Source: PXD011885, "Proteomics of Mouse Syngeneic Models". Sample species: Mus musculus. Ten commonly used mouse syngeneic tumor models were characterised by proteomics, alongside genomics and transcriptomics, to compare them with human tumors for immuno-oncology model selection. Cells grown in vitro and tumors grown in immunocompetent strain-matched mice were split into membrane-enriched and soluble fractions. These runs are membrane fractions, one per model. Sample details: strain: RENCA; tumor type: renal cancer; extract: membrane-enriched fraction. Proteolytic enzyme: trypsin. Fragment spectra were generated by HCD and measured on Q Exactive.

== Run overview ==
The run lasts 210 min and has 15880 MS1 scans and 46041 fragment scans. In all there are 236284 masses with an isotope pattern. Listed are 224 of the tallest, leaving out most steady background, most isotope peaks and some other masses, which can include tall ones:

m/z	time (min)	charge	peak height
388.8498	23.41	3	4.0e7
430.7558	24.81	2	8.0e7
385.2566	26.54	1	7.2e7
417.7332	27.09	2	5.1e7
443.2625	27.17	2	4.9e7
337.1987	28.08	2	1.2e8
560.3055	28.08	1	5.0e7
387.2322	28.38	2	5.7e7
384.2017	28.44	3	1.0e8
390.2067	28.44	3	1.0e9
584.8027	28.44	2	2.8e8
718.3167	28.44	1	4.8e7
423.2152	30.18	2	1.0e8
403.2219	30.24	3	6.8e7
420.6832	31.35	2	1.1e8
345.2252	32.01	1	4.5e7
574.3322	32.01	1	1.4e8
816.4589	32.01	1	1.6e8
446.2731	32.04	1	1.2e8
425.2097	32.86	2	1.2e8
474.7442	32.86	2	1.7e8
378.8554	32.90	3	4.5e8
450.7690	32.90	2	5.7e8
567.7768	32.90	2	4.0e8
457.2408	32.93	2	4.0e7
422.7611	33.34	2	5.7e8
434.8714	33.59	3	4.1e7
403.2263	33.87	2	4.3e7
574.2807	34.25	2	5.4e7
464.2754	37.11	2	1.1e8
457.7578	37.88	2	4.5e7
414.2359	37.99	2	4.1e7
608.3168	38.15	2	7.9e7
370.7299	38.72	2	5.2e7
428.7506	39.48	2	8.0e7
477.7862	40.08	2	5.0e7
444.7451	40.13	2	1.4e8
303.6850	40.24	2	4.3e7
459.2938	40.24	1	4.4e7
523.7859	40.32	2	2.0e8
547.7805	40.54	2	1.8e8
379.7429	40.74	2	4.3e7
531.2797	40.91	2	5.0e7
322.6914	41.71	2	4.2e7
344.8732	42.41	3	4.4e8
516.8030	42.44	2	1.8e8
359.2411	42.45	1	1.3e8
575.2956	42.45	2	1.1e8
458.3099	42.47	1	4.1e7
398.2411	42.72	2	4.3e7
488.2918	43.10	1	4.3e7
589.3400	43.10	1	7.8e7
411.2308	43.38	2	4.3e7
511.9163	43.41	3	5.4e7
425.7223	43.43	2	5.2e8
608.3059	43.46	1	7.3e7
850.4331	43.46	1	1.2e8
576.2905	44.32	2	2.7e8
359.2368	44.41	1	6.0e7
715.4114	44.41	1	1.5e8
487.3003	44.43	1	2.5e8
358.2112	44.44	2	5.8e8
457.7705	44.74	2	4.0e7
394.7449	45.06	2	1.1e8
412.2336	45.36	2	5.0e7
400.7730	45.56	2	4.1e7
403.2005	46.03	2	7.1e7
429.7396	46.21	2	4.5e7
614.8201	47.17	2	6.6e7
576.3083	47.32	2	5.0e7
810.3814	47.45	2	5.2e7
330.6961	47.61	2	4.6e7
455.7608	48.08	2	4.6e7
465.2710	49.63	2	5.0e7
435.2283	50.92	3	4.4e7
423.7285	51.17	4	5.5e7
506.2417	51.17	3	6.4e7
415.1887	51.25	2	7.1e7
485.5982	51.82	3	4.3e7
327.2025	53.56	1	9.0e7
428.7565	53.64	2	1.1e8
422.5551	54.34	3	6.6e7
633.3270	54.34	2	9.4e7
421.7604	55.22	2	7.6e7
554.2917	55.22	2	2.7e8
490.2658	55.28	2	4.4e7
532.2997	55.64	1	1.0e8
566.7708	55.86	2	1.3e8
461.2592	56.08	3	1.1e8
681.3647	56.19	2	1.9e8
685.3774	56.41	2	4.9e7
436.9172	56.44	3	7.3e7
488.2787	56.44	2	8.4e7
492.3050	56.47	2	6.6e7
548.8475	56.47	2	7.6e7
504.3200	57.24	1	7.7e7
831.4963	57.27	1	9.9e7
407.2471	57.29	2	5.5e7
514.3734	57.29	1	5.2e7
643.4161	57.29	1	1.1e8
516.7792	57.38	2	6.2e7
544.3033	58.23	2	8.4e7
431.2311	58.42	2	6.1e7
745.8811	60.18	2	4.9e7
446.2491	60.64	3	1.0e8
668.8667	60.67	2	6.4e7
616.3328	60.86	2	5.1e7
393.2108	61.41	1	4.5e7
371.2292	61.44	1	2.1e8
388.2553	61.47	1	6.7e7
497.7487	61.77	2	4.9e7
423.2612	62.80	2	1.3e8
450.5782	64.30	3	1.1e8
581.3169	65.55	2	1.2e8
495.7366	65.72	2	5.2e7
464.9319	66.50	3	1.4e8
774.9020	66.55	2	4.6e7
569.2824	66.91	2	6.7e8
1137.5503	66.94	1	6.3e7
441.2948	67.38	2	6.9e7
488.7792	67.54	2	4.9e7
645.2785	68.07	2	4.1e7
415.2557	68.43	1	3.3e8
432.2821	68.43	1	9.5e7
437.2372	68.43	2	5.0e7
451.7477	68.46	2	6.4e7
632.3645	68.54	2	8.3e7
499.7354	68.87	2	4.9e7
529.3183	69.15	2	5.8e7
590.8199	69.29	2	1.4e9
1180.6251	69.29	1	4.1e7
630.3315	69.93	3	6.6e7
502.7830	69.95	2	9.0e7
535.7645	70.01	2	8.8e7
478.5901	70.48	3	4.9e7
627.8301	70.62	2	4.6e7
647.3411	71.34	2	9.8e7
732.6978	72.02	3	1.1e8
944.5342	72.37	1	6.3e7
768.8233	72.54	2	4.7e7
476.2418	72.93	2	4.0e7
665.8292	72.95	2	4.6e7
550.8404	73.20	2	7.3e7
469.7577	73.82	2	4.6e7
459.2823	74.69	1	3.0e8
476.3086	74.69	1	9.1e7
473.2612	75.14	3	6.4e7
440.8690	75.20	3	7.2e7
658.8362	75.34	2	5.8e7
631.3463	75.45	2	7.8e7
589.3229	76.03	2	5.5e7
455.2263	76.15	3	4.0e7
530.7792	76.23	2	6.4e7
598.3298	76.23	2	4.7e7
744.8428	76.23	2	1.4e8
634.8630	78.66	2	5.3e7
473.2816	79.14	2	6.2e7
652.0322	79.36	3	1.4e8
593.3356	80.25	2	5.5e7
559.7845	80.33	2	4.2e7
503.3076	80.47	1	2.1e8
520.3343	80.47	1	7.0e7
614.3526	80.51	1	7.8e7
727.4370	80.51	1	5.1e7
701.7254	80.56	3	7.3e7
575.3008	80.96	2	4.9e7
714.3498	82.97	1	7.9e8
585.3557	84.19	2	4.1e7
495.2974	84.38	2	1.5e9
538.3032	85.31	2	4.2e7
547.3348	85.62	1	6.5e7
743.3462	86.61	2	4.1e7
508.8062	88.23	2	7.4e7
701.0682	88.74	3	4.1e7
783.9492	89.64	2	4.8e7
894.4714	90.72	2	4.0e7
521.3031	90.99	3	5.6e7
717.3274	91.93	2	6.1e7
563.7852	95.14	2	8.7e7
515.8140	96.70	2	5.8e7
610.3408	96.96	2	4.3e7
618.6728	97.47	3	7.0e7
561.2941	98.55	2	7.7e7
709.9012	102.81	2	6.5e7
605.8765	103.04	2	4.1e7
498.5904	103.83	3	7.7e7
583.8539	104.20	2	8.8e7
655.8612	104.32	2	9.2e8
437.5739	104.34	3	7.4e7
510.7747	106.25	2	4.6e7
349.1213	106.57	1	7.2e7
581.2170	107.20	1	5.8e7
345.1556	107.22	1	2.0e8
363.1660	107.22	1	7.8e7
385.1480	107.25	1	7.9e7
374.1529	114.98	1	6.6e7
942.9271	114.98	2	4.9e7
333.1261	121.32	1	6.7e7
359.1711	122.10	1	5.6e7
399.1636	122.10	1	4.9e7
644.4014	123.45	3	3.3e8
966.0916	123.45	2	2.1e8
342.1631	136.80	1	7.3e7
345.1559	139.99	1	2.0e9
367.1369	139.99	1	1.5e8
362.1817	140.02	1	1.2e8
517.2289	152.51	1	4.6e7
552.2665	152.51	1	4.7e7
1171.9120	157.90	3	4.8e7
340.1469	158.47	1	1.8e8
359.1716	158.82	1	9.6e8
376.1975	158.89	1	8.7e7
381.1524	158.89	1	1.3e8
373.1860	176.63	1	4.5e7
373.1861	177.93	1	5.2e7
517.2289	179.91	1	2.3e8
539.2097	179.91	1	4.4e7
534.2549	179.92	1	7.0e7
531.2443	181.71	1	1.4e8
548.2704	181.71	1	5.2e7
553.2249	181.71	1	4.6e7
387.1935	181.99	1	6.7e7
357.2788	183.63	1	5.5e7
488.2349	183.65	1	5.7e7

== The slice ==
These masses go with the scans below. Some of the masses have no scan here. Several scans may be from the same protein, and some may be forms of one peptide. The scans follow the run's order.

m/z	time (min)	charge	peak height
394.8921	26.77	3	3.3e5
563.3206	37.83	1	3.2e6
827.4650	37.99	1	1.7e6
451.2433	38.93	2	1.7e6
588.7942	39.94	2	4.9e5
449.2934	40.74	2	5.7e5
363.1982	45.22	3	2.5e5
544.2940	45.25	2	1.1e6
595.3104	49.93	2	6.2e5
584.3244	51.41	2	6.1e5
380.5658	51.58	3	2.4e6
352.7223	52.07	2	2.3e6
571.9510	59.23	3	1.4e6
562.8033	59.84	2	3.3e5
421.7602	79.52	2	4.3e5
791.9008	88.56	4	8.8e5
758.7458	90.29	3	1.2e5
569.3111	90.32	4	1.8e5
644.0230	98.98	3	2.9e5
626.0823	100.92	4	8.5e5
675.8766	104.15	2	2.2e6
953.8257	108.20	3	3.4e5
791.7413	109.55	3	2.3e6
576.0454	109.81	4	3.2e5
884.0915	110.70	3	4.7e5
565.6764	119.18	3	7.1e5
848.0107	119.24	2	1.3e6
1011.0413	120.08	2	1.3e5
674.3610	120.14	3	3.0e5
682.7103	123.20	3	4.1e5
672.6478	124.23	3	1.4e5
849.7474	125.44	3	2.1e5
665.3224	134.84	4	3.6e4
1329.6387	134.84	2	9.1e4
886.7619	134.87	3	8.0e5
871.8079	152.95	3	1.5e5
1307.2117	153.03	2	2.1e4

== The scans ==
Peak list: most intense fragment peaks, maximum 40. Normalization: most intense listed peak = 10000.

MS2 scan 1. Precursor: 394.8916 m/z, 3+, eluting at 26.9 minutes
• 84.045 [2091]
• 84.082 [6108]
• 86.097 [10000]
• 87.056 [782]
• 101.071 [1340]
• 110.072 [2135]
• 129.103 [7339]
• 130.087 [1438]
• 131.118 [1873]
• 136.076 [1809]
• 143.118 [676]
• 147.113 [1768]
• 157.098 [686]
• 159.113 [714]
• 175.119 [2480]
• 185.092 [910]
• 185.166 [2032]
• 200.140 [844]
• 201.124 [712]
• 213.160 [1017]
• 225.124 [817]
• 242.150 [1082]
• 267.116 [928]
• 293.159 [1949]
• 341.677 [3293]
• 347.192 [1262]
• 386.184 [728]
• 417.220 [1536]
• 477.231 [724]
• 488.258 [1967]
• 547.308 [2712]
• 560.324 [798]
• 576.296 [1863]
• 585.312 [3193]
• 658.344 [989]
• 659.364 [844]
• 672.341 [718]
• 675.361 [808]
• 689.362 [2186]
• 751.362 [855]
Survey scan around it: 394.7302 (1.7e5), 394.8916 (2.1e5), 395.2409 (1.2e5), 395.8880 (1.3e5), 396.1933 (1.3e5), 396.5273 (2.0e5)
Top hit: VKPSVSPANQR (confidence 99%)
Fragment annotation: imm(Q-17) = 84.045; imm(K-17) = 84.082; imm(N) = 87.056; imm(Q) = 101.071; y(1) = 175.119; y(5)^2+ = 293.159; y(3) = 417.220; y(4) = 488.258; y(5) = 585.312; y(6) = 672.341

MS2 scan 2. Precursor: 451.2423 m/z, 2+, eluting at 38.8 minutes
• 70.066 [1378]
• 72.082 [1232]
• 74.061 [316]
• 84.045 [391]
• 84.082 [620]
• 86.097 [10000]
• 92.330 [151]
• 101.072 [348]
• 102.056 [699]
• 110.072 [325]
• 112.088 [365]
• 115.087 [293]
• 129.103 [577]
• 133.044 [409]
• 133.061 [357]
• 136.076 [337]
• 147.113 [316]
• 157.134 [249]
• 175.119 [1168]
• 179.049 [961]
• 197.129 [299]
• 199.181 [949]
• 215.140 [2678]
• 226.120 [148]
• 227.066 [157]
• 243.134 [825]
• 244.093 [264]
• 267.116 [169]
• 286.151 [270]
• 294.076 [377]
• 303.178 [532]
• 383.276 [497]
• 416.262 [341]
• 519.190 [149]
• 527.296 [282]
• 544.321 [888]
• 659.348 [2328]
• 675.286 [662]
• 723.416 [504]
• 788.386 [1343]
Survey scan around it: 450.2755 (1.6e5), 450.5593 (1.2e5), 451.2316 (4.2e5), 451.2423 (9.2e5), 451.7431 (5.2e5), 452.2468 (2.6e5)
Top hit: LEDQLQR (confidence 99%)
Fragment annotation: imm(E-18) = 84.045; imm(L/I) = 86.097; imm(Q) = 101.072; imm(E) = 102.056; imm(R-17) = 112.088; y(1) = 175.119; a(2) = 215.140; b(2) = 243.134; DQ internal = 244.093; y(2)-17 = 286.151; y(2) = 303.178; y(3) = 416.262; y(4)-17 = 527.296; y(4) = 544.321; y(5) = 659.348; y(6) = 788.386

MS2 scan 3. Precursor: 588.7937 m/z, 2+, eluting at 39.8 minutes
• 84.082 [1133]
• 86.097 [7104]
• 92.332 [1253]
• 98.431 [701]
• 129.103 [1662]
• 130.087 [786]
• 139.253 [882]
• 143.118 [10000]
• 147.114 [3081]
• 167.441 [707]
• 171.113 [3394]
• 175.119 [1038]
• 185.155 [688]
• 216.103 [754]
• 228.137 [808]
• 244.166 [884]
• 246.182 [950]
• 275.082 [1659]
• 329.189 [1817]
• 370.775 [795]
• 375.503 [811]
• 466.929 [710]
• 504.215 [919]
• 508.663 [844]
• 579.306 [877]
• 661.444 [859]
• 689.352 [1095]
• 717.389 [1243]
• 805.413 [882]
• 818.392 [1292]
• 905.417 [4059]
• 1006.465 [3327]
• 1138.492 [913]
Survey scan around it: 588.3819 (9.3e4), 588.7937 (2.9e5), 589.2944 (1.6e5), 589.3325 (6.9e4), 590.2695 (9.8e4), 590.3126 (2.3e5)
Top hit: GITSENEAEVK (confidence 99%)
Fragment annotation: imm(K-17) = 84.082; imm(L/I) = 86.097; y(1)-18 = 129.103; y(1)-17 = 130.087; a(2) = 143.118; y(1) = 147.114; b(2) = 171.113; a(3) = 244.166; y(2) = 246.182; y(6) = 689.352; y(7) = 818.392; y(8) = 905.417; y(9) = 1006.465

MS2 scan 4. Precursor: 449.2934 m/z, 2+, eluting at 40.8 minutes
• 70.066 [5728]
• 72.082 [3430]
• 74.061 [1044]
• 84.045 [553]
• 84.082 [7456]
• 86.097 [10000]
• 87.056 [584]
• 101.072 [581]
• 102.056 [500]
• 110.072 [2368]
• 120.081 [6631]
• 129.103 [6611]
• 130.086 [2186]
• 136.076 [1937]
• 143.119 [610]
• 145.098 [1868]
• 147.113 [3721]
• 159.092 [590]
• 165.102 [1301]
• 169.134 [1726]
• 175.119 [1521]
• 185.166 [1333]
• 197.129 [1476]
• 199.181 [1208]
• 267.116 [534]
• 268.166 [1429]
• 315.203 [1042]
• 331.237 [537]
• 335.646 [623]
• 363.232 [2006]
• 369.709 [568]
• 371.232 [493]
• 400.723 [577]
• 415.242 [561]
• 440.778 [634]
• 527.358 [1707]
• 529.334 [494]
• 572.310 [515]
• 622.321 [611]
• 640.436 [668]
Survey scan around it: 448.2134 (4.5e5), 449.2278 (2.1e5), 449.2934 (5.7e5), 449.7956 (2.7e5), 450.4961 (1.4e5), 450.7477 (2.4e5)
Top hit: KEIPVAIK (confidence 98%)
Fragment annotation: imm(P) = 70.066; imm(V) = 72.082; imm(E-18) = 84.045; imm(K-17) = 84.082; imm(L/I) = 86.097; imm(E) = 102.056; y(1)-18 = 129.103; y(1)-17 = 130.086; y(1) = 147.113; PVA internal = 268.166; y(3) = 331.237; b(3) = 371.232; prec-17^2+ = 440.778; y(5) = 527.358; y(6) = 640.436

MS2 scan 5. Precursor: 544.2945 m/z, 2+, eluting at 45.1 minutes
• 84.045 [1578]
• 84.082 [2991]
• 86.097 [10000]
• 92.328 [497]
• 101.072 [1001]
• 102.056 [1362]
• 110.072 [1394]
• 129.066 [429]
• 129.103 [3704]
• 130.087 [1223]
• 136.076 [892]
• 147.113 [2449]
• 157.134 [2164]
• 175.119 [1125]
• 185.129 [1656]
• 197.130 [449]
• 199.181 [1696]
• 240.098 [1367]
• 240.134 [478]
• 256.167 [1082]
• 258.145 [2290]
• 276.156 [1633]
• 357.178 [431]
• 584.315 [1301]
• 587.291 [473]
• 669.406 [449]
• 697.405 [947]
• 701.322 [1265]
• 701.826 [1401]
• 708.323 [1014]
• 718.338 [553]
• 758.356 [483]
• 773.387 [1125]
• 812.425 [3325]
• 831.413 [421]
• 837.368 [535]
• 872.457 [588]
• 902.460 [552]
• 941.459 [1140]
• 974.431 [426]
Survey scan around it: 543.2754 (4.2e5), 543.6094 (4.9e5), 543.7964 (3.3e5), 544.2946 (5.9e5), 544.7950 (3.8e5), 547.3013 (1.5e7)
Top hit: RDLAGALDEK (confidence 90%)
Fragment annotation: imm(E-18) = 84.045; imm(K-17) = 84.082; imm(L/I) = 86.097; AG-28 internal = 101.072; imm(E) = 102.056; AG internal = 129.066; y(1)-18 = 129.103; y(1)-17 = 130.087; y(1) = 147.113; LA-28 internal = 157.134; LA internal = 185.129; y(2)-18 = 258.145; y(2) = 276.156; DLAG internal = 357.178; b(6) = 584.315; a(7) = 669.406; b(7) = 697.405; b(8) = 812.425; b(9) = 941.459

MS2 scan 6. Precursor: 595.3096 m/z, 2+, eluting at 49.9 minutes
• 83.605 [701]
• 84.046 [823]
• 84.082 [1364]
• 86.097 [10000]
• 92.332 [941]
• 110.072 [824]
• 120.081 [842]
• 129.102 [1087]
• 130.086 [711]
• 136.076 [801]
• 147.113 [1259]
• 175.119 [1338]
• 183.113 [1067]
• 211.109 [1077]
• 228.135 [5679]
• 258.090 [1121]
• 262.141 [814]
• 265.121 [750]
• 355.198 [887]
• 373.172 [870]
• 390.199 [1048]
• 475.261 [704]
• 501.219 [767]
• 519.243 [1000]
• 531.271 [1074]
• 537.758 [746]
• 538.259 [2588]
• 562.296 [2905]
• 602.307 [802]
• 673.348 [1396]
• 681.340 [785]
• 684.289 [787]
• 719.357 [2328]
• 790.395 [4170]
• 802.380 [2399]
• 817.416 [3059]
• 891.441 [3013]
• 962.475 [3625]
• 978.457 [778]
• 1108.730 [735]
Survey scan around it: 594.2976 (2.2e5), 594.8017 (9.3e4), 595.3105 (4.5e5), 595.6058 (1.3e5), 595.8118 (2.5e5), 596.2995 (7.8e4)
Top hit: LNATASLEQDK (confidence 99%)
Fragment annotation: imm(E-18) = 84.046; imm(K-17) = 84.082; imm(L/I) = 86.097; y(1)-18 = 129.102; y(1)-17 = 130.086; y(1) = 147.113; b(2)-17 = 211.109; b(2) = 228.135; y(2) = 262.141; y(3)-17 = 373.172; y(3) = 390.199; y(4) = 519.243; y(6) = 719.357; y(7) = 790.395; y(8) = 891.441; y(9) = 962.475

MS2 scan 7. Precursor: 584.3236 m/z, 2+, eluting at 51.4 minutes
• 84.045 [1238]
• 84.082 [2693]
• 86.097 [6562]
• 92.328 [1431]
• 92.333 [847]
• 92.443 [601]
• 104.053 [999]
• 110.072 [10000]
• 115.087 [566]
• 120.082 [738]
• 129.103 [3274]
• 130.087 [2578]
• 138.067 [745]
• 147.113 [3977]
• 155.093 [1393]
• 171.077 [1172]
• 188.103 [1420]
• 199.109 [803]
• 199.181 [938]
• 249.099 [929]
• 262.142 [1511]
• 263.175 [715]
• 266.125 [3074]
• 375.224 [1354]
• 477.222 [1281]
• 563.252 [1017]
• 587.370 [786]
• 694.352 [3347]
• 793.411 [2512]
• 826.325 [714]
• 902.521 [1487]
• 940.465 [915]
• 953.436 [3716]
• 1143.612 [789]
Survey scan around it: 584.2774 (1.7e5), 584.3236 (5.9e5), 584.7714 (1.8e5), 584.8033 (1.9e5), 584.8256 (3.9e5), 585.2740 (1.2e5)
Top hit: HQESVLVLDK (confidence 99%)
Fragment annotation: imm(E-18) = 84.045; imm(K-17) = 84.082; imm(L/I) = 86.097; imm(H) = 110.072; y(1)-18 = 129.103; y(1)-17 = 130.087; y(1) = 147.113; b(2)-17 = 249.099; y(2) = 262.142; b(2) = 266.125; y(3) = 375.224; b(5)-18 = 563.252; b(6) = 694.352; y(8) = 902.521

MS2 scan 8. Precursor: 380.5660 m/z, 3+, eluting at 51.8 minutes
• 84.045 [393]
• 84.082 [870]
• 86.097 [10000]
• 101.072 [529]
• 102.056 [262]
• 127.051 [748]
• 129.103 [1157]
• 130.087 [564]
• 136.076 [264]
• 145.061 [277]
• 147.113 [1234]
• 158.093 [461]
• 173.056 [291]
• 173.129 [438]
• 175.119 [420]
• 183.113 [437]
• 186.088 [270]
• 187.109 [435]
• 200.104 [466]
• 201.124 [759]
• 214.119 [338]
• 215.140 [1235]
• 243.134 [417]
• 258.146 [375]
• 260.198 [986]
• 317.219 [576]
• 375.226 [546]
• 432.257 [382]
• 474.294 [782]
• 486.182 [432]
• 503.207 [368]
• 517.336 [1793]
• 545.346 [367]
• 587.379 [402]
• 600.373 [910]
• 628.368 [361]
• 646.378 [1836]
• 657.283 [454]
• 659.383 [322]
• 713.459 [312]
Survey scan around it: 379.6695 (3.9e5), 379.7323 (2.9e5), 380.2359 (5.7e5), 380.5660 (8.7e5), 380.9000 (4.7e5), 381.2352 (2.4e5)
Top hit: INAQLPLKDK (confidence 90%)
Fragment annotation: imm(Q-17) = 84.045; imm(K-17) = 84.082; imm(L/I) = 86.097; imm(Q) = 101.072; y(1)-18 = 129.103; y(1)-17 = 130.087; y(1) = 147.113; NA-28 internal = 158.093; NA internal = 186.088; y(3)-17^2+ = 187.109; AQ internal = 200.104; y(5) = 600.373; y(6) = 713.459

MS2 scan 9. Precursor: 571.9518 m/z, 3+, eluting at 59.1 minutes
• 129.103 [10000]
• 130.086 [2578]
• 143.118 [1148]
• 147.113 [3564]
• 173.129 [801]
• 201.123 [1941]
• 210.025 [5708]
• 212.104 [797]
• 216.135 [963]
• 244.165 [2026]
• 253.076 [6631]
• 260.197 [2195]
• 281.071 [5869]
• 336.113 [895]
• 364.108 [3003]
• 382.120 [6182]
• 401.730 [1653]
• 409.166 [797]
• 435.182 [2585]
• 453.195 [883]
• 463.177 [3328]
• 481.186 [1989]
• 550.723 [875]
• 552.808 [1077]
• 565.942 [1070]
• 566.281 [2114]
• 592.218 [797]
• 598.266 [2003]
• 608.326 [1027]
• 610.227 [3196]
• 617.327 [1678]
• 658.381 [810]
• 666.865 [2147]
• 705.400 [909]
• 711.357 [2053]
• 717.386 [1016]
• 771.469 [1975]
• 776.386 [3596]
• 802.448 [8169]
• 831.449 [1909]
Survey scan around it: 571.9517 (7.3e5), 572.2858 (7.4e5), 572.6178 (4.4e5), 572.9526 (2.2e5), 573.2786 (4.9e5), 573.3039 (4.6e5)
Top hit: C(pyrocam)HTVESSKPNSLMLK (confidence 75%)
Fragment annotation: y(1)-18 = 129.103; y(1)-17 = 130.086; y(1) = 147.113; TV-28 internal = 173.129; TV internal = 201.123; PN internal = 212.104; SK internal = 216.135; a(2) = 253.076; y(2) = 260.197; b(2) = 281.071; b(3)-18 = 364.108; b(3) = 382.120; y(7)^2+ = 401.730; a(4) = 453.195; b(4)-18 = 463.177; b(4) = 481.186; y(10)^2+ = 552.808; prec-18^3+ = 565.942; prec-18^3+ 13C = 566.281; b(5)-18 = 592.218; y(11)-18^2+ = 608.326; b(5) = 610.227; y(11)^2+ = 617.327; y(12)^2+ = 666.865; y(6) = 705.400; y(13)^2+ = 717.386; y(7) = 802.448

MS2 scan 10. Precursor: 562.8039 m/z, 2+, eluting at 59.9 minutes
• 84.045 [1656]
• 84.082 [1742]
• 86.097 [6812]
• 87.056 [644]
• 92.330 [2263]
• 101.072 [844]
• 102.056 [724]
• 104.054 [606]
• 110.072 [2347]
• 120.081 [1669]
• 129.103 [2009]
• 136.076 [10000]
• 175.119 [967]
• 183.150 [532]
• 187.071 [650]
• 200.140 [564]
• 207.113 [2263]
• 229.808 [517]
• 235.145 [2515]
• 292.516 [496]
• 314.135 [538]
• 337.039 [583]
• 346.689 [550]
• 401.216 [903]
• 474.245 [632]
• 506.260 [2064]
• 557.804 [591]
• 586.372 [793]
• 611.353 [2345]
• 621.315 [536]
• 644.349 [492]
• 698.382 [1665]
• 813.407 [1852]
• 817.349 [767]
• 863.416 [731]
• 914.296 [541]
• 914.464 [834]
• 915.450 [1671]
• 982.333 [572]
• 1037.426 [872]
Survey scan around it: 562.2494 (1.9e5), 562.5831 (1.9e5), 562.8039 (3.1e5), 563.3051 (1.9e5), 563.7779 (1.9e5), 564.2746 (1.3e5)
Top hit: LPTDSPIPER (confidence 99%)
Fragment annotation: imm(E-18) = 84.045; imm(L/I) = 86.097; imm(E) = 102.056; y(1) = 175.119; a(2) = 183.150; PTD internal = 314.135; y(3) = 401.216; y(9)^2+ = 506.260; y(5) = 611.353; y(6) = 698.382; y(7) = 813.407; y(8) = 914.464

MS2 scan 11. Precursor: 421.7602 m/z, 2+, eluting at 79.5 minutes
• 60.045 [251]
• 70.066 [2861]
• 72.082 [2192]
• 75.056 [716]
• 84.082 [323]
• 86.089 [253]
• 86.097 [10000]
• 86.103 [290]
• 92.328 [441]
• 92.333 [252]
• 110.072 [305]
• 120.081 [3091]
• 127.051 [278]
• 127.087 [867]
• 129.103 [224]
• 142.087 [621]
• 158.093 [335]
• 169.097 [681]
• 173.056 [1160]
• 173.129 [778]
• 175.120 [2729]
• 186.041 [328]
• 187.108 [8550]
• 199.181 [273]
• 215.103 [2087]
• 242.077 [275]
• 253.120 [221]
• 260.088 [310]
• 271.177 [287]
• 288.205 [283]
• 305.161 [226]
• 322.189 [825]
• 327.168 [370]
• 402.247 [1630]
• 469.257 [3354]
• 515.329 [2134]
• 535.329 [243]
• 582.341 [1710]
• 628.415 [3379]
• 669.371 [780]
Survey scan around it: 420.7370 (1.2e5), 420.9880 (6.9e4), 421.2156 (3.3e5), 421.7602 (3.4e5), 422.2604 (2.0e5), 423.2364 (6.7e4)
Top hit: DVLLNLR (confidence 98%)
Fragment annotation: imm(V) = 72.082; imm(L/I) = 86.097; y(1)-17 = 158.093; y(1) = 175.120; a(2) = 187.108; b(2) = 215.103; y(2)-17 = 271.177; y(2) = 288.205; y(3) = 402.247; y(4) = 515.329; y(5) = 628.415

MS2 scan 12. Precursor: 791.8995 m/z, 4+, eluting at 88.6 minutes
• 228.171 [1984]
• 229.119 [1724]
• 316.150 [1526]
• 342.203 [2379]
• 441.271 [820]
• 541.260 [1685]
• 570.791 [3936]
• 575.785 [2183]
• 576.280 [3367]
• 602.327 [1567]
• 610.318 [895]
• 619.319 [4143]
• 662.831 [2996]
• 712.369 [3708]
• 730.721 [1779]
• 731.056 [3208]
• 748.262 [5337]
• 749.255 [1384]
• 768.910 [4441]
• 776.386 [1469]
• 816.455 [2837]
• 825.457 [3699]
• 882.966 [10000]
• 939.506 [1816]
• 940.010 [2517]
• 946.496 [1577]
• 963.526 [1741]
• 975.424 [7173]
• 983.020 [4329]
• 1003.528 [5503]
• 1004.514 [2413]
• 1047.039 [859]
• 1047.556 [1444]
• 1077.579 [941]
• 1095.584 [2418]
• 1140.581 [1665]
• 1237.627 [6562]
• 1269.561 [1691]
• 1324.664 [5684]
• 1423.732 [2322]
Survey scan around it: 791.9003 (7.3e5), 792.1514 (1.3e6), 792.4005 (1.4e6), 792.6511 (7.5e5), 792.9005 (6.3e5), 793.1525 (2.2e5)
Top hit: VKPSNSSC(cam)DPGASIDIIVSPHGGLTVSAQDR (confidence 99%)
Fragment annotation: b(2) = 228.171; ID internal = 229.119; SID internal = 316.150; IDI internal = 342.203; DIIV internal = 441.271; PGASID internal = 541.260; y(11)^2+ = 570.791; y(5) = 576.280; y(12)-18^2+ = 610.318; y(12)^2+ = 619.319; y(13)^2+ = 662.831; y(14)^2+ = 712.369; y(22)^3+ = 730.721; y(22)^3+ 13C = 731.056; y(15)^2+ = 768.910; y(7) = 776.386; y(16)-18^2+ = 816.455; y(16)^2+ = 825.457; y(17)^2+ = 882.966; y(18)^2+ = 939.506; y(18)^2+ 13C = 940.010; y(9) = 946.496; b(9) = 975.424; y(19)^2+ = 983.020; y(10) = 1003.528; y(21)^2+ = 1047.039; y(22)^2+ = 1095.584; y(11) = 1140.581; y(12) = 1237.627; b(13)-18 = 1269.561; y(13) = 1324.664; y(14) = 1423.732

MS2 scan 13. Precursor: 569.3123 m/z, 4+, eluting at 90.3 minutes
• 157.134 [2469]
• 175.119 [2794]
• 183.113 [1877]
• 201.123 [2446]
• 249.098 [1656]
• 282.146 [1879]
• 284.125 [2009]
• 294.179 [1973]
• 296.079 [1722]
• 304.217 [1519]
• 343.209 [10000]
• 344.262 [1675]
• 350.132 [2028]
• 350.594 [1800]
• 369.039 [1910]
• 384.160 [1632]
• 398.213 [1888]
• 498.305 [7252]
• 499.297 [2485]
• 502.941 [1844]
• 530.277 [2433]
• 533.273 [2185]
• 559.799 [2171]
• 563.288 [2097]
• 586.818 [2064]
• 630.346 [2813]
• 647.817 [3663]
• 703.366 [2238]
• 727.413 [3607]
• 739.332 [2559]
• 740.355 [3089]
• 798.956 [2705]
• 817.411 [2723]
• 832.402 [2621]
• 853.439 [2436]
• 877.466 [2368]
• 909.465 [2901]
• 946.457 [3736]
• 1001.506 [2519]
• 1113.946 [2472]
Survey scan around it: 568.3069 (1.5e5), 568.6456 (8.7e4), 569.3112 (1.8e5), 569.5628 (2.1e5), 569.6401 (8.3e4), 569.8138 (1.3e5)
Top hit: RIVEAFGTEVLLENGDIDRK (confidence 90%)
Fragment annotation: b(4) = 498.305; y(9)^2+ = 530.277; y(10)^2+ = 586.818; y(6) = 703.366; y(7) = 817.411; y(15)^2+ = 853.439; y(8) = 946.457

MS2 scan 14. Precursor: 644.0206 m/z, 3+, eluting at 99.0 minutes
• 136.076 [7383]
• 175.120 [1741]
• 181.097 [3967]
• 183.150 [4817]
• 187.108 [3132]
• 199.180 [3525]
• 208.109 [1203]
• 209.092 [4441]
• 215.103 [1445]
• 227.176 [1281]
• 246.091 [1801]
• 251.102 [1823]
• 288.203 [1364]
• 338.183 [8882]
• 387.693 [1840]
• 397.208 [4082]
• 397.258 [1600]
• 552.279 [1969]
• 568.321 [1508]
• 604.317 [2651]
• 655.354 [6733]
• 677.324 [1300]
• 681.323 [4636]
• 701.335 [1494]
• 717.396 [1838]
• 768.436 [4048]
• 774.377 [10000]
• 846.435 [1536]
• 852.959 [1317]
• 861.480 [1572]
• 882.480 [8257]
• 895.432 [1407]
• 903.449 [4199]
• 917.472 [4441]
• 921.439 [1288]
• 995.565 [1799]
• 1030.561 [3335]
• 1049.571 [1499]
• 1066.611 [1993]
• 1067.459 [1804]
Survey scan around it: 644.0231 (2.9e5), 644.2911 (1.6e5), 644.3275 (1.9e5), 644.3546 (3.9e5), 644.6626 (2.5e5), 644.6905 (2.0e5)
Top hit: QPPLADLEALNLSGNHLK (confidence 90%)
Fragment annotation: b(2)-18 = 208.109; b(2)-17 = 209.092; PLAD internal = 397.208; y(3) = 397.258; y(5) = 568.321; b(6)-18 = 604.317; y(6) = 655.354; b(7)-18 = 717.396; y(7) = 768.436; b(8)-18 = 846.435; y(16)^2+ = 852.959; y(8) = 882.480; b(9)-18 = 917.472; y(9) = 995.565; b(10)-18 = 1030.561; y(10)-17 = 1049.571; y(10) = 1066.611

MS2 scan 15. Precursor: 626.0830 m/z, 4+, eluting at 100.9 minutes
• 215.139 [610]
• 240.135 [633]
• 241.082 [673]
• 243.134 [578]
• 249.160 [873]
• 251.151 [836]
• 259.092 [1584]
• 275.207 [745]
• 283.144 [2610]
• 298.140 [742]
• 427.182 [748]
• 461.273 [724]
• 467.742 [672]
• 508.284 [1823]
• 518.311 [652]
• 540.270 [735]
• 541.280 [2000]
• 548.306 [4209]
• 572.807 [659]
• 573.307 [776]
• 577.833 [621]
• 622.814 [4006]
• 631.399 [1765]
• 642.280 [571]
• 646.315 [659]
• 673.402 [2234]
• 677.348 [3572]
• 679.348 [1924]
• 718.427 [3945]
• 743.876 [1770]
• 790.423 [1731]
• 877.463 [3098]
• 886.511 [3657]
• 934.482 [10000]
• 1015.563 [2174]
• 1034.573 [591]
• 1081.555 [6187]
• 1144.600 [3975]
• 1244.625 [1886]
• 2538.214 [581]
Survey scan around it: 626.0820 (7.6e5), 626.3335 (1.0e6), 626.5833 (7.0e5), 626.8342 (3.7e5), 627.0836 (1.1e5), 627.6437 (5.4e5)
Top hit: GPLLHISPAEELYFGSIESGEKK (confidence 99%)
Fragment annotation: EL-28 internal = 215.139; EE-18 internal = 241.082; EL internal = 243.134; LH internal = 251.151; EE internal = 259.092; y(2) = 275.207; PAE internal = 298.140; PAEE internal = 427.182; y(4) = 461.273; y(9)^2+ = 467.742; b(10)^2+ = 508.284; b(5) = 518.311; PAEEL internal = 540.270; y(10)^2+ = 541.280; y(5) = 548.306; b(11)^2+ = 572.807; b(11)^2+ 13C = 573.307; y(11)^2+ = 622.814; b(6) = 631.399; y(6) = 677.348; y(12)^2+ = 679.348; b(7) = 718.427; y(13)^2+ = 743.876; y(7) = 790.423; y(8) = 877.463; b(9) = 886.511; y(9) = 934.482; b(10) = 1015.563; y(10) = 1081.555; b(11) = 1144.600; y(11) = 1244.625

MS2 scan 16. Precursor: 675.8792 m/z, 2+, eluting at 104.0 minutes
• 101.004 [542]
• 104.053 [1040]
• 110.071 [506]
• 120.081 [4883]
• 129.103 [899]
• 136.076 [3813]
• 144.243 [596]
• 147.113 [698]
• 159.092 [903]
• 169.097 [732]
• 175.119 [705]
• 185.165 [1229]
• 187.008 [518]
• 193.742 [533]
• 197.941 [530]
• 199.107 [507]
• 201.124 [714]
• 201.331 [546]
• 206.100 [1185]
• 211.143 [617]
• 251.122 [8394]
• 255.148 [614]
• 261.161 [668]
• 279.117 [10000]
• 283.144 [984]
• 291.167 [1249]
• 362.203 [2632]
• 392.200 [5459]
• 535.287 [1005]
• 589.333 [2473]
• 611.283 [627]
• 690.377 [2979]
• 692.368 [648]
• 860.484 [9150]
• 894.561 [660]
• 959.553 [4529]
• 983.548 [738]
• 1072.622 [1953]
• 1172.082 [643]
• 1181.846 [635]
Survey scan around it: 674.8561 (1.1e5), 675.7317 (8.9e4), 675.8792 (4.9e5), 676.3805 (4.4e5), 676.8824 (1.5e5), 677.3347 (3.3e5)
Top hit: MFLVGLTGGIASGK (confidence 99%)
Fragment annotation: imm(M) = 104.053; imm(F) = 120.081; y(1)-18 = 129.103; y(1) = 147.113; a(2) = 251.122; FL internal = 261.161; b(2) = 279.117; y(3) = 291.167; y(4) = 362.203; b(3) = 392.200; y(7) = 589.333; y(8) = 690.377; y(10) = 860.484; y(11) = 959.553

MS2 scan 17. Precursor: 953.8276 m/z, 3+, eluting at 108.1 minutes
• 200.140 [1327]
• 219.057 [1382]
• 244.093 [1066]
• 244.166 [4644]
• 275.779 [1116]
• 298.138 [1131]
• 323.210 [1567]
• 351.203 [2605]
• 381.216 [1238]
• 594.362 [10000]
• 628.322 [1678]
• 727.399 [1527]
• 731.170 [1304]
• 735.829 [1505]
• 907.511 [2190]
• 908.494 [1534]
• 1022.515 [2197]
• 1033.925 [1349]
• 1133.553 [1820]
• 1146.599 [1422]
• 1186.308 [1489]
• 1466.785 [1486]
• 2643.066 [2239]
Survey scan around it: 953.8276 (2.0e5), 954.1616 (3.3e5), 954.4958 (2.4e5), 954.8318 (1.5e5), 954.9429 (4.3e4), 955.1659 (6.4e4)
Top hit: QVAVSELLENVGQVNEQDGGAQPGPVPK (confidence 60%)
Fragment annotation: a(2) = 200.140; EN internal = 244.093; y(2) = 244.166; PGPV internal = 351.203; b(4)-17 = 381.216; y(6) = 594.362; b(7) = 727.399; y(12)-17 = 1133.553; b(14) = 1466.785

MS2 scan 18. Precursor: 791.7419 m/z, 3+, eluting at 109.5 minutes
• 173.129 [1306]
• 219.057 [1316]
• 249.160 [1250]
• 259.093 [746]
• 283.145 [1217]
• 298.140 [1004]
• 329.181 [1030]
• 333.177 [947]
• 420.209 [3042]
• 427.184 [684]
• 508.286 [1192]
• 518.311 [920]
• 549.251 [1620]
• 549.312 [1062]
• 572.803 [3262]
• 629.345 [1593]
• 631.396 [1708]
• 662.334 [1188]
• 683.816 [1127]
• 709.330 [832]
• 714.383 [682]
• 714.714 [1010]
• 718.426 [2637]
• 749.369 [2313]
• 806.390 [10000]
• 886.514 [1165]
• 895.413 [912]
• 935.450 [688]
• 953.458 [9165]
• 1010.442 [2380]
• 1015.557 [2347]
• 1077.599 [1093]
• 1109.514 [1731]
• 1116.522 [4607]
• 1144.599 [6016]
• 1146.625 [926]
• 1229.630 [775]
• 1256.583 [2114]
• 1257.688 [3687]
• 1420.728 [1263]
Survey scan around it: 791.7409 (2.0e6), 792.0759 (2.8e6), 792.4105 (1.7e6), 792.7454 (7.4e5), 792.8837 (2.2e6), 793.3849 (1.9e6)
Relative to scan 15, the neutral mass is about 128.10 Da lighter. The peaks in common include scan 15's b(5), b(6), b(7), b(9), b(10), b(10)^2+, b(11) and b(11)^2+. Shifted by that mass: that scan's y(4) to 333.177 (y(3) here), y(5) to 420.209 (y(4) here), y(6) to 549.251 (y(5) here), y(7) to 662.334 (y(6) here), y(8) to 749.369 (y(7) here).
Top hit: GPLLHISPAEELYFGSIESGEK (confidence 99%)
Fragment annotation: EE internal = 259.093; PAE internal = 298.140; y(3) = 333.177; y(4) = 420.209; PAEE internal = 427.184; b(10)^2+ = 508.286; b(5) = 518.311; y(5) = 549.251; b(11)^2+ = 572.803; b(12)^2+ = 629.345; b(6) = 631.396; y(6) = 662.334; b(7) = 718.426; y(7) = 749.369; y(8) = 806.390; b(9) = 886.514; y(9)-18 = 935.450; y(9) = 953.458; b(10) = 1015.557; y(10) = 1116.522; b(11) = 1144.599; b(12) = 1257.688

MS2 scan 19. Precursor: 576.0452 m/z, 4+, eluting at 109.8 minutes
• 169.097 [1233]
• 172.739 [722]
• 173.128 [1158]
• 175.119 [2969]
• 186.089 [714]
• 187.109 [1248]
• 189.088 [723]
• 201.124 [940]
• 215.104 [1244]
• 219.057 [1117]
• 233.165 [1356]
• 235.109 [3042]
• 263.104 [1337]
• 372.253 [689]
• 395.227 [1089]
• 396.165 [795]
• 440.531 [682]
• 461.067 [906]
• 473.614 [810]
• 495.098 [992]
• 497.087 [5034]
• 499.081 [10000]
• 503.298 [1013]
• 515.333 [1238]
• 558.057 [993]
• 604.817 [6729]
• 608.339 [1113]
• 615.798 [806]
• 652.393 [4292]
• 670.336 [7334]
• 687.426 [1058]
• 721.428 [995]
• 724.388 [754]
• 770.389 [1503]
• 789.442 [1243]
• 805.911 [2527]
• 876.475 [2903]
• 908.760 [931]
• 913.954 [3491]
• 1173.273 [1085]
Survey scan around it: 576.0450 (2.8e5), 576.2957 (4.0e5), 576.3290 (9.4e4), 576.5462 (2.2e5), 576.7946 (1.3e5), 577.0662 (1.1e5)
Top hit: VDFLSEASIMGQFSHHNIIR (confidence 99%)
Fragment annotation: LS-28 internal = 173.128; y(1) = 175.119; GQ internal = 186.089; a(2) = 187.109; LS internal = 201.124; b(2) = 215.104; FS internal = 235.109; DF internal = 263.104; y(6)^2+ = 395.227; y(4) = 515.333; y(10)^2+ = 604.817; y(5) = 652.393; y(11)^2+ = 670.336; y(13)^2+ = 770.389; y(6) = 789.442; y(14)^2+ = 805.911; y(7) = 876.475; y(16)^2+ = 913.954

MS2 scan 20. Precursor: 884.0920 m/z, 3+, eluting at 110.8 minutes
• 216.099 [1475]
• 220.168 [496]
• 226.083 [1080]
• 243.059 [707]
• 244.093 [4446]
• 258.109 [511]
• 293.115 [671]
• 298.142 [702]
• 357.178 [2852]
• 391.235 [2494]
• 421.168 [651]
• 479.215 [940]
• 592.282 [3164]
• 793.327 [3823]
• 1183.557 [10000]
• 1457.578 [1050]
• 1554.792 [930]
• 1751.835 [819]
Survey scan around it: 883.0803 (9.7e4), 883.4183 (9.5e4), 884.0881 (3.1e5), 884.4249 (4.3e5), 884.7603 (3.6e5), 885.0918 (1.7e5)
Top hit: NEIQEYVSVEYLPPHMGGTDPFK (confidence 60%)
Fragment annotation: a(2) = 216.099; b(2)-18 = 226.083; b(2) = 244.093; QE internal = 258.109; EY internal = 293.115; b(3) = 357.178; y(3) = 391.235; EYVS internal = 479.215; y(11)^2+ = 592.282; y(11) = 1183.557

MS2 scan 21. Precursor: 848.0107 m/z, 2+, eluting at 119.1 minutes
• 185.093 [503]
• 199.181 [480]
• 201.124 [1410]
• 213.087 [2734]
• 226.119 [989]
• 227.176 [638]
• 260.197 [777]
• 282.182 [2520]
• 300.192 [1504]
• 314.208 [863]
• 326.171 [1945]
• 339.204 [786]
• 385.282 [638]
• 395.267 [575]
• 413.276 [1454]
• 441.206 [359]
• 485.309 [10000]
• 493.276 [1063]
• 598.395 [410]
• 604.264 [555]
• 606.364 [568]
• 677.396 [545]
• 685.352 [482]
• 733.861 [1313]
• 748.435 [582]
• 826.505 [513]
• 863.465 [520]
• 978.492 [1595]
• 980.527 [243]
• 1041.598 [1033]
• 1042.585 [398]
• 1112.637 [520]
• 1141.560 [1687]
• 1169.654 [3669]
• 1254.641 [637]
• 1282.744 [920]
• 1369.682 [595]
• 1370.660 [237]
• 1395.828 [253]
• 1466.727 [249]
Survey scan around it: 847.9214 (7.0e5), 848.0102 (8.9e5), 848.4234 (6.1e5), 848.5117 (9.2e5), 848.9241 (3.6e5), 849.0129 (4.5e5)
Top hit: VSILIGASQDLIPQLK (confidence 99%)
Fragment annotation: IL-28 internal = 199.181; SI internal = 201.124; PQ internal = 226.119; IL internal = 227.176; y(2) = 260.197; b(3)-18 = 282.182; b(3) = 300.192; SIL internal = 314.208; IPQ internal = 339.204; a(4) = 385.282; b(4)-18 = 395.267; b(4) = 413.276; y(4) = 485.309; y(5) = 598.395; y(7) = 826.505; y(9) = 1041.598; y(10) = 1112.637; y(11) = 1169.654; y(12) = 1282.744; y(13) = 1395.828
Likely interfering peptide: DIPDLYDDAAIFQAK, 2+, precursor 847.92. Ions: b(3) = 326.171; y(4) = 493.276; y(5) = 606.364; y(6) = 677.396; y(7) = 748.435; y(8) = 863.465; y(9) = 978.492; y(10) = 1141.560; y(11) = 1254.641; y(13) = 1466.727

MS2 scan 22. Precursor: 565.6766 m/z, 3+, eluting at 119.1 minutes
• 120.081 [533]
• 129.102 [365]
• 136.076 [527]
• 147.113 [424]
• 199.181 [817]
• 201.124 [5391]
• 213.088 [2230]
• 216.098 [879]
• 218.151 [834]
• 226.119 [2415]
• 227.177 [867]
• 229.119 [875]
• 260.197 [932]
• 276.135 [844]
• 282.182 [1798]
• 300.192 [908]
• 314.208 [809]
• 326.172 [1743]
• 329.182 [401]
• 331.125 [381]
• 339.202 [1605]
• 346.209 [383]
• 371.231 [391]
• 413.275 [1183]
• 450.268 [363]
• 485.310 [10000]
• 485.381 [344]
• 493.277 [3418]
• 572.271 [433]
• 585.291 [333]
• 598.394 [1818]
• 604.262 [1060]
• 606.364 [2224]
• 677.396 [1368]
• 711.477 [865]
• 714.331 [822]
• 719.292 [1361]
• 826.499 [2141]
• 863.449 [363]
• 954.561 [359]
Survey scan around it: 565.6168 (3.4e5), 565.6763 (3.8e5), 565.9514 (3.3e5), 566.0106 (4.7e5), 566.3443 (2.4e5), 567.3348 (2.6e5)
The same neutral mass as scan 21, in a different charge state and at about the same time. Recurring here: that scan's b(3), b(4), y(2), y(4), y(5) and y(7).
Top hit: VSILIGASQDLIPQLK (confidence 99%)
Fragment annotation: y(1)-18 = 129.102; y(1) = 147.113; GAS internal = 216.098; y(2) = 260.197; b(3)-18 = 282.182; b(3) = 300.192; SIL internal = 314.208; IGAS internal = 329.182; SQD internal = 331.125; IPQ internal = 339.202; y(3)-17 = 371.231; b(4) = 413.275; y(4) = 485.310; y(5) = 598.394; y(6) = 711.477; y(7) = 826.499; y(8) = 954.561
Likely interfering peptide: DIPDLYDDAAIFQAK, 3+, precursor 565.62. Ions: y(2) = 218.151; b(2) = 229.119; b(3) = 326.172; y(3) = 346.209; y(4) = 493.277; y(5) = 606.364; y(6) = 677.396

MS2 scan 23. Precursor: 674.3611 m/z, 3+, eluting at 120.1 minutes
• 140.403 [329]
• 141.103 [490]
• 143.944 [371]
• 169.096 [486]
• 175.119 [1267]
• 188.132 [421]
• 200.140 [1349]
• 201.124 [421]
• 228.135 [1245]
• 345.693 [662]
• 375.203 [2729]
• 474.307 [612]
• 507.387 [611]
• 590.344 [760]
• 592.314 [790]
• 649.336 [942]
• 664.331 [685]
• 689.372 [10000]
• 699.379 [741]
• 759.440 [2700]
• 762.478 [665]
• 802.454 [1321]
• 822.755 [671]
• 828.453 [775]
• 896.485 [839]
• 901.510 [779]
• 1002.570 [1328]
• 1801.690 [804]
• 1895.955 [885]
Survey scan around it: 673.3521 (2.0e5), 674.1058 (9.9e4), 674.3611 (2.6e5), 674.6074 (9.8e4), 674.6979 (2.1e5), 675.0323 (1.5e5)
Top hit: NLFLTGNQMTVLPAGAFAR (confidence 90%)
Fragment annotation: PA-28 internal = 141.103; PA internal = 169.096; y(1) = 175.119; a(2) = 200.140; TV internal = 201.124; b(2) = 228.135; b(3) = 375.203; y(6) = 592.314; y(7) = 689.372; y(8) = 802.454; y(9) = 901.510; y(10) = 1002.570

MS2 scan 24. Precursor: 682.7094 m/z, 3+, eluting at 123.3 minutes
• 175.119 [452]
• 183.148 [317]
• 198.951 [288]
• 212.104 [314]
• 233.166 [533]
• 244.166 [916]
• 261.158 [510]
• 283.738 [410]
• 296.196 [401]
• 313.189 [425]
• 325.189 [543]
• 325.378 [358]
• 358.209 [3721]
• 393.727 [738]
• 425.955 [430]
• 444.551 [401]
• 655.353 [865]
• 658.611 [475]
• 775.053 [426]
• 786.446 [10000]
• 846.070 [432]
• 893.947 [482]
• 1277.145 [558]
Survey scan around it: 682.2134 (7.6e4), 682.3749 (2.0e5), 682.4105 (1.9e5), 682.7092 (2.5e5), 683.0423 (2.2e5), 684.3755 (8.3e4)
Top hit: none found

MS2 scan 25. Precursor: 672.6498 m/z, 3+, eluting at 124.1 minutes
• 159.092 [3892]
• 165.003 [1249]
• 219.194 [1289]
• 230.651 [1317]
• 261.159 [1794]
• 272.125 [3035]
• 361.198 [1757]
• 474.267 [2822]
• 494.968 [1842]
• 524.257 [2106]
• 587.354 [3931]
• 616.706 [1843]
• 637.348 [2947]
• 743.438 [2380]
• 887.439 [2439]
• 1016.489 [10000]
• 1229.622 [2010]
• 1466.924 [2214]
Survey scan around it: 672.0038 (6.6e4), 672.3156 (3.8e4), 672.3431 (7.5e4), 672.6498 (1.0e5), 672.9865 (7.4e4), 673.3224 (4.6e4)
Top hit: LQQDDNWVESYLYWR via the M+1 peak (confidence 75%); alternatively LQQDDN(deam)WVESYLYWR (confidence 10%)
The extra dalton could be deamidation or an isotope peak.
Fragment annotation (first sequence): imm(W) = 159.092; y(2) = 361.198; y(3) = 524.257; y(4) = 637.348; y(6) = 887.439; y(7) = 1016.489

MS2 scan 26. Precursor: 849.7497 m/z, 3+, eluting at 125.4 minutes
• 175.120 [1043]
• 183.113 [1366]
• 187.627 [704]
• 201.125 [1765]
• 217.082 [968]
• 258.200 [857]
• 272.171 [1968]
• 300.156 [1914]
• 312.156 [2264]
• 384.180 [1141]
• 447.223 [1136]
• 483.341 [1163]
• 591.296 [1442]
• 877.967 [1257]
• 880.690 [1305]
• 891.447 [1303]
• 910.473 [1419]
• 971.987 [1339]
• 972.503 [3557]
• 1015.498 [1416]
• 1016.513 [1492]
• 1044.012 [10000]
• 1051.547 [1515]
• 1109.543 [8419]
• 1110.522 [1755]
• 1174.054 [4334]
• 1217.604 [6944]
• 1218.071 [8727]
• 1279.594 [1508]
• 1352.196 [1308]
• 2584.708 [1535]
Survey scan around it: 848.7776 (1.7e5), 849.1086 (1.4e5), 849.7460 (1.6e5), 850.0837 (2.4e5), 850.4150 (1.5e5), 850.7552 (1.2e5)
Top hit: ISEMGSYQELLDRDGAFAEFLR (confidence 90%)
Fragment annotation: y(1) = 175.120; b(2)-18 = 183.113; b(2) = 201.125; SE internal = 217.082; b(3)-18 = 312.156; y(8)-17^2+ = 447.223; y(10)^2+ = 591.296; y(8) = 910.473; y(16)^2+ = 971.987; y(17)^2+ = 1015.498; y(18)^2+ = 1044.012; y(19)^2+ = 1109.543; y(20)^2+ = 1174.054; y(11)-17 = 1279.594

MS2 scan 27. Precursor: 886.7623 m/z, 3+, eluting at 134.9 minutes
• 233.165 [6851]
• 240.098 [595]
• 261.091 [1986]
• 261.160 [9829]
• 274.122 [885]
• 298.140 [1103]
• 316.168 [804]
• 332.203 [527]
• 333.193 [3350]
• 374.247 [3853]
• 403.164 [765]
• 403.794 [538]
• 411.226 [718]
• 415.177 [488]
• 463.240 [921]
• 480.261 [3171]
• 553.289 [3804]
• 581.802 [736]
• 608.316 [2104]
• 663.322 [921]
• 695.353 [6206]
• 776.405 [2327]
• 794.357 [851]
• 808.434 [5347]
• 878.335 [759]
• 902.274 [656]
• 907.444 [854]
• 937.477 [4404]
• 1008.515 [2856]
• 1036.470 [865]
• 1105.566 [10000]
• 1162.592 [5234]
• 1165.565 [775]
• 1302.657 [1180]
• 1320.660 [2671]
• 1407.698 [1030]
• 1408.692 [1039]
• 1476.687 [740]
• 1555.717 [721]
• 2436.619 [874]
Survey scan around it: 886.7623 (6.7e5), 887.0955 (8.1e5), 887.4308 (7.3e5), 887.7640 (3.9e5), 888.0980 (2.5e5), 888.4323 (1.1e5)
Top hit: FLIMAAEMEQSSGTGPAELSQFWK (confidence 99%)
Fragment annotation: a(2) = 233.165; EM internal = 261.091; b(2) = 261.160; MAA internal = 274.122; PAE internal = 298.140; y(2)-17 = 316.168; y(2) = 333.193; b(3) = 374.247; MAAE internal = 403.164; PAEL internal = 411.226; y(3)-17 = 463.240; y(3) = 480.261; y(9)^2+ = 553.289; y(10)^2+ = 581.802; y(4) = 608.316; y(5) = 695.353; b(7) = 776.405; y(6) = 808.434; b(8) = 907.444; y(7) = 937.477; y(8) = 1008.515; y(9) = 1105.566; y(10) = 1162.592; y(12)-18 = 1302.657; y(12) = 1320.660; y(13) = 1407.698; y(13) 13C = 1408.692

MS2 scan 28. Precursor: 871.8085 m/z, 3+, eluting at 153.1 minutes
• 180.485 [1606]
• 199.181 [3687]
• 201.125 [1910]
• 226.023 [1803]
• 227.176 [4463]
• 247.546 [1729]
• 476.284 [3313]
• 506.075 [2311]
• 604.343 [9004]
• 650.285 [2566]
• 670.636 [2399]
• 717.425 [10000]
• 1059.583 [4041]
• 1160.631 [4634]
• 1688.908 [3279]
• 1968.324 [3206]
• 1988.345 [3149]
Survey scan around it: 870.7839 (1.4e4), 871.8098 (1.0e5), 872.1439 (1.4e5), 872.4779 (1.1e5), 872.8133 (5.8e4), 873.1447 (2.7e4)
Top hit: ILVLDEATAAVDLETDNLIQSTIR (confidence 90%)
Fragment annotation: a(2) = 199.181; b(2) = 227.176; y(4) = 476.284; y(5) = 604.343; y(6) = 717.425; y(9) = 1059.583; y(10) = 1160.631

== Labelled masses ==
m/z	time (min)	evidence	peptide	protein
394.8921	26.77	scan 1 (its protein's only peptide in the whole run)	VKPSVSPANQR	Atf6 (rests on one peptide)
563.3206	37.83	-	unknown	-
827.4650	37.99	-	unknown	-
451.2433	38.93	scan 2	LEDQLQR	Mospd2
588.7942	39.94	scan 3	GITSENEAEVK	Wfs1
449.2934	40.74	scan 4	KEIPVAIK	Epha2
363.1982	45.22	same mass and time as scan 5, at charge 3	RDLAGALDEK	Arl8a
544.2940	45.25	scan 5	RDLAGALDEK	Arl8a
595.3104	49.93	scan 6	LNATASLEQDK	Wfs1
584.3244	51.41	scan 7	HQESVLVLDK	Ext2
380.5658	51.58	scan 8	INAQLPLKDK	Dcakd
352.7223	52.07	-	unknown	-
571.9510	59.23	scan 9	C(pyrocam)HTVESSKPNSLMLK (uncertain)	Mospd2, if the peptide is right
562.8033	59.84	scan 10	LPTDSPIPER	Ext2
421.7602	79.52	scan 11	DVLLNLR	Wfs1
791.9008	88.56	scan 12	VKPSNSSC(cam)DPGASIDIIVSPHGGLTVSAQDR	Mospd2
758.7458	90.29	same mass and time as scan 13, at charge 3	RIVEAFGTEVLLENGDIDRK	Dcakd
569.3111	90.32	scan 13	RIVEAFGTEVLLENGDIDRK	Dcakd
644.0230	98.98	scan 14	QPPLADLEALNLSGNHLK	Tpbg
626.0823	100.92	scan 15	GPLLHISPAEELYFGSIESGEKK	Mospd2
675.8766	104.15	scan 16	MFLVGLTGGIASGK	Dcakd
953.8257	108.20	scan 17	QVAVSELLENVGQVNEQDGGAQPGPVPK (uncertain)	Wfs1, if the peptide is right
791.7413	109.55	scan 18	GPLLHISPAEELYFGSIESGEK	Mospd2
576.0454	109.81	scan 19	VDFLSEASIMGQFSHHNIIR	Epha2
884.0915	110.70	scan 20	NEIQEYVSVEYLPPHMGGTDPFK (uncertain)	Mospd2, if the peptide is right
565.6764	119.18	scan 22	VSILIGASQDLIPQLK	Comt
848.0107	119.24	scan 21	VSILIGASQDLIPQLK	Comt
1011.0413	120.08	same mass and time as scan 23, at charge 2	NLFLTGNQMTVLPAGAFAR	Tpbg
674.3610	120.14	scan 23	NLFLTGNQMTVLPAGAFAR	Tpbg
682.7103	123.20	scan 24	unknown	-
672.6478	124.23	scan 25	LQQDDNWVESYLYWR via the M+1 peak (uncertain)	Mospd2
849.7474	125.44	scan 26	ISEMGSYQELLDRDGAFAEFLR	Abcc1
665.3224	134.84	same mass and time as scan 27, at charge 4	FLIMAAEMEQSSGTGPAELSQFWK	Mospd2
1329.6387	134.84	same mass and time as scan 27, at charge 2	FLIMAAEMEQSSGTGPAELSQFWK	Mospd2
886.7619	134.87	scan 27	FLIMAAEMEQSSGTGPAELSQFWK	Mospd2
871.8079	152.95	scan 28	ILVLDEATAAVDLETDNLIQSTIR	Abcc1
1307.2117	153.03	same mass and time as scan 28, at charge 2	ILVLDEATAAVDLETDNLIQSTIR	Abcc1

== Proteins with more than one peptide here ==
- Scans 2, 12, 15, 18, 25 and 27: 6 peptides of Motile sperm domain-containing protein 2 (Mospd2, Q9CWP6). These scans cover residues 40-54, 325-347, 374-428 and 484-490 of its 518 residues. Scans 9 and 20 may belong here too.
- Scans 3, 6 and 11: 3 peptides of Wolframin (Wfs1, P56695). These scans cover residues 27-37, 155-165 and 812-818 of its 890 residues. Scan 17 may belong here too.
- Scans 4 and 19: 2 peptides of Ephrin type-A receptor 2 (Epha2, Q03145). These scans cover residues 640-647 and 659-678 of its 977 residues.
- Scans 7 and 10: 2 peptides of Exostosin-2 (Ext2, P70428). These scans cover residues 71-80 and 276-285 of its 718 residues.
- Scans 8, 13 and 16: 3 peptides of Dephospho-CoA kinase domain-containing protein (Dcakd, Q8BHC4). These scans cover residues 1-14, 48-67 and 159-168 of its 231 residues.
- Scans 14 and 23: 2 peptides of Trophoblast glycoprotein (Tpbg, Q9Z0L0). These scans cover residues 95-131 of its 426 residues.
- Scans 26 and 28: 2 peptides of Multidrug resistance-associated protein 1 (Abcc1, O35379). These scans cover residues 846-867 and 1447-1470 of its 1528 residues.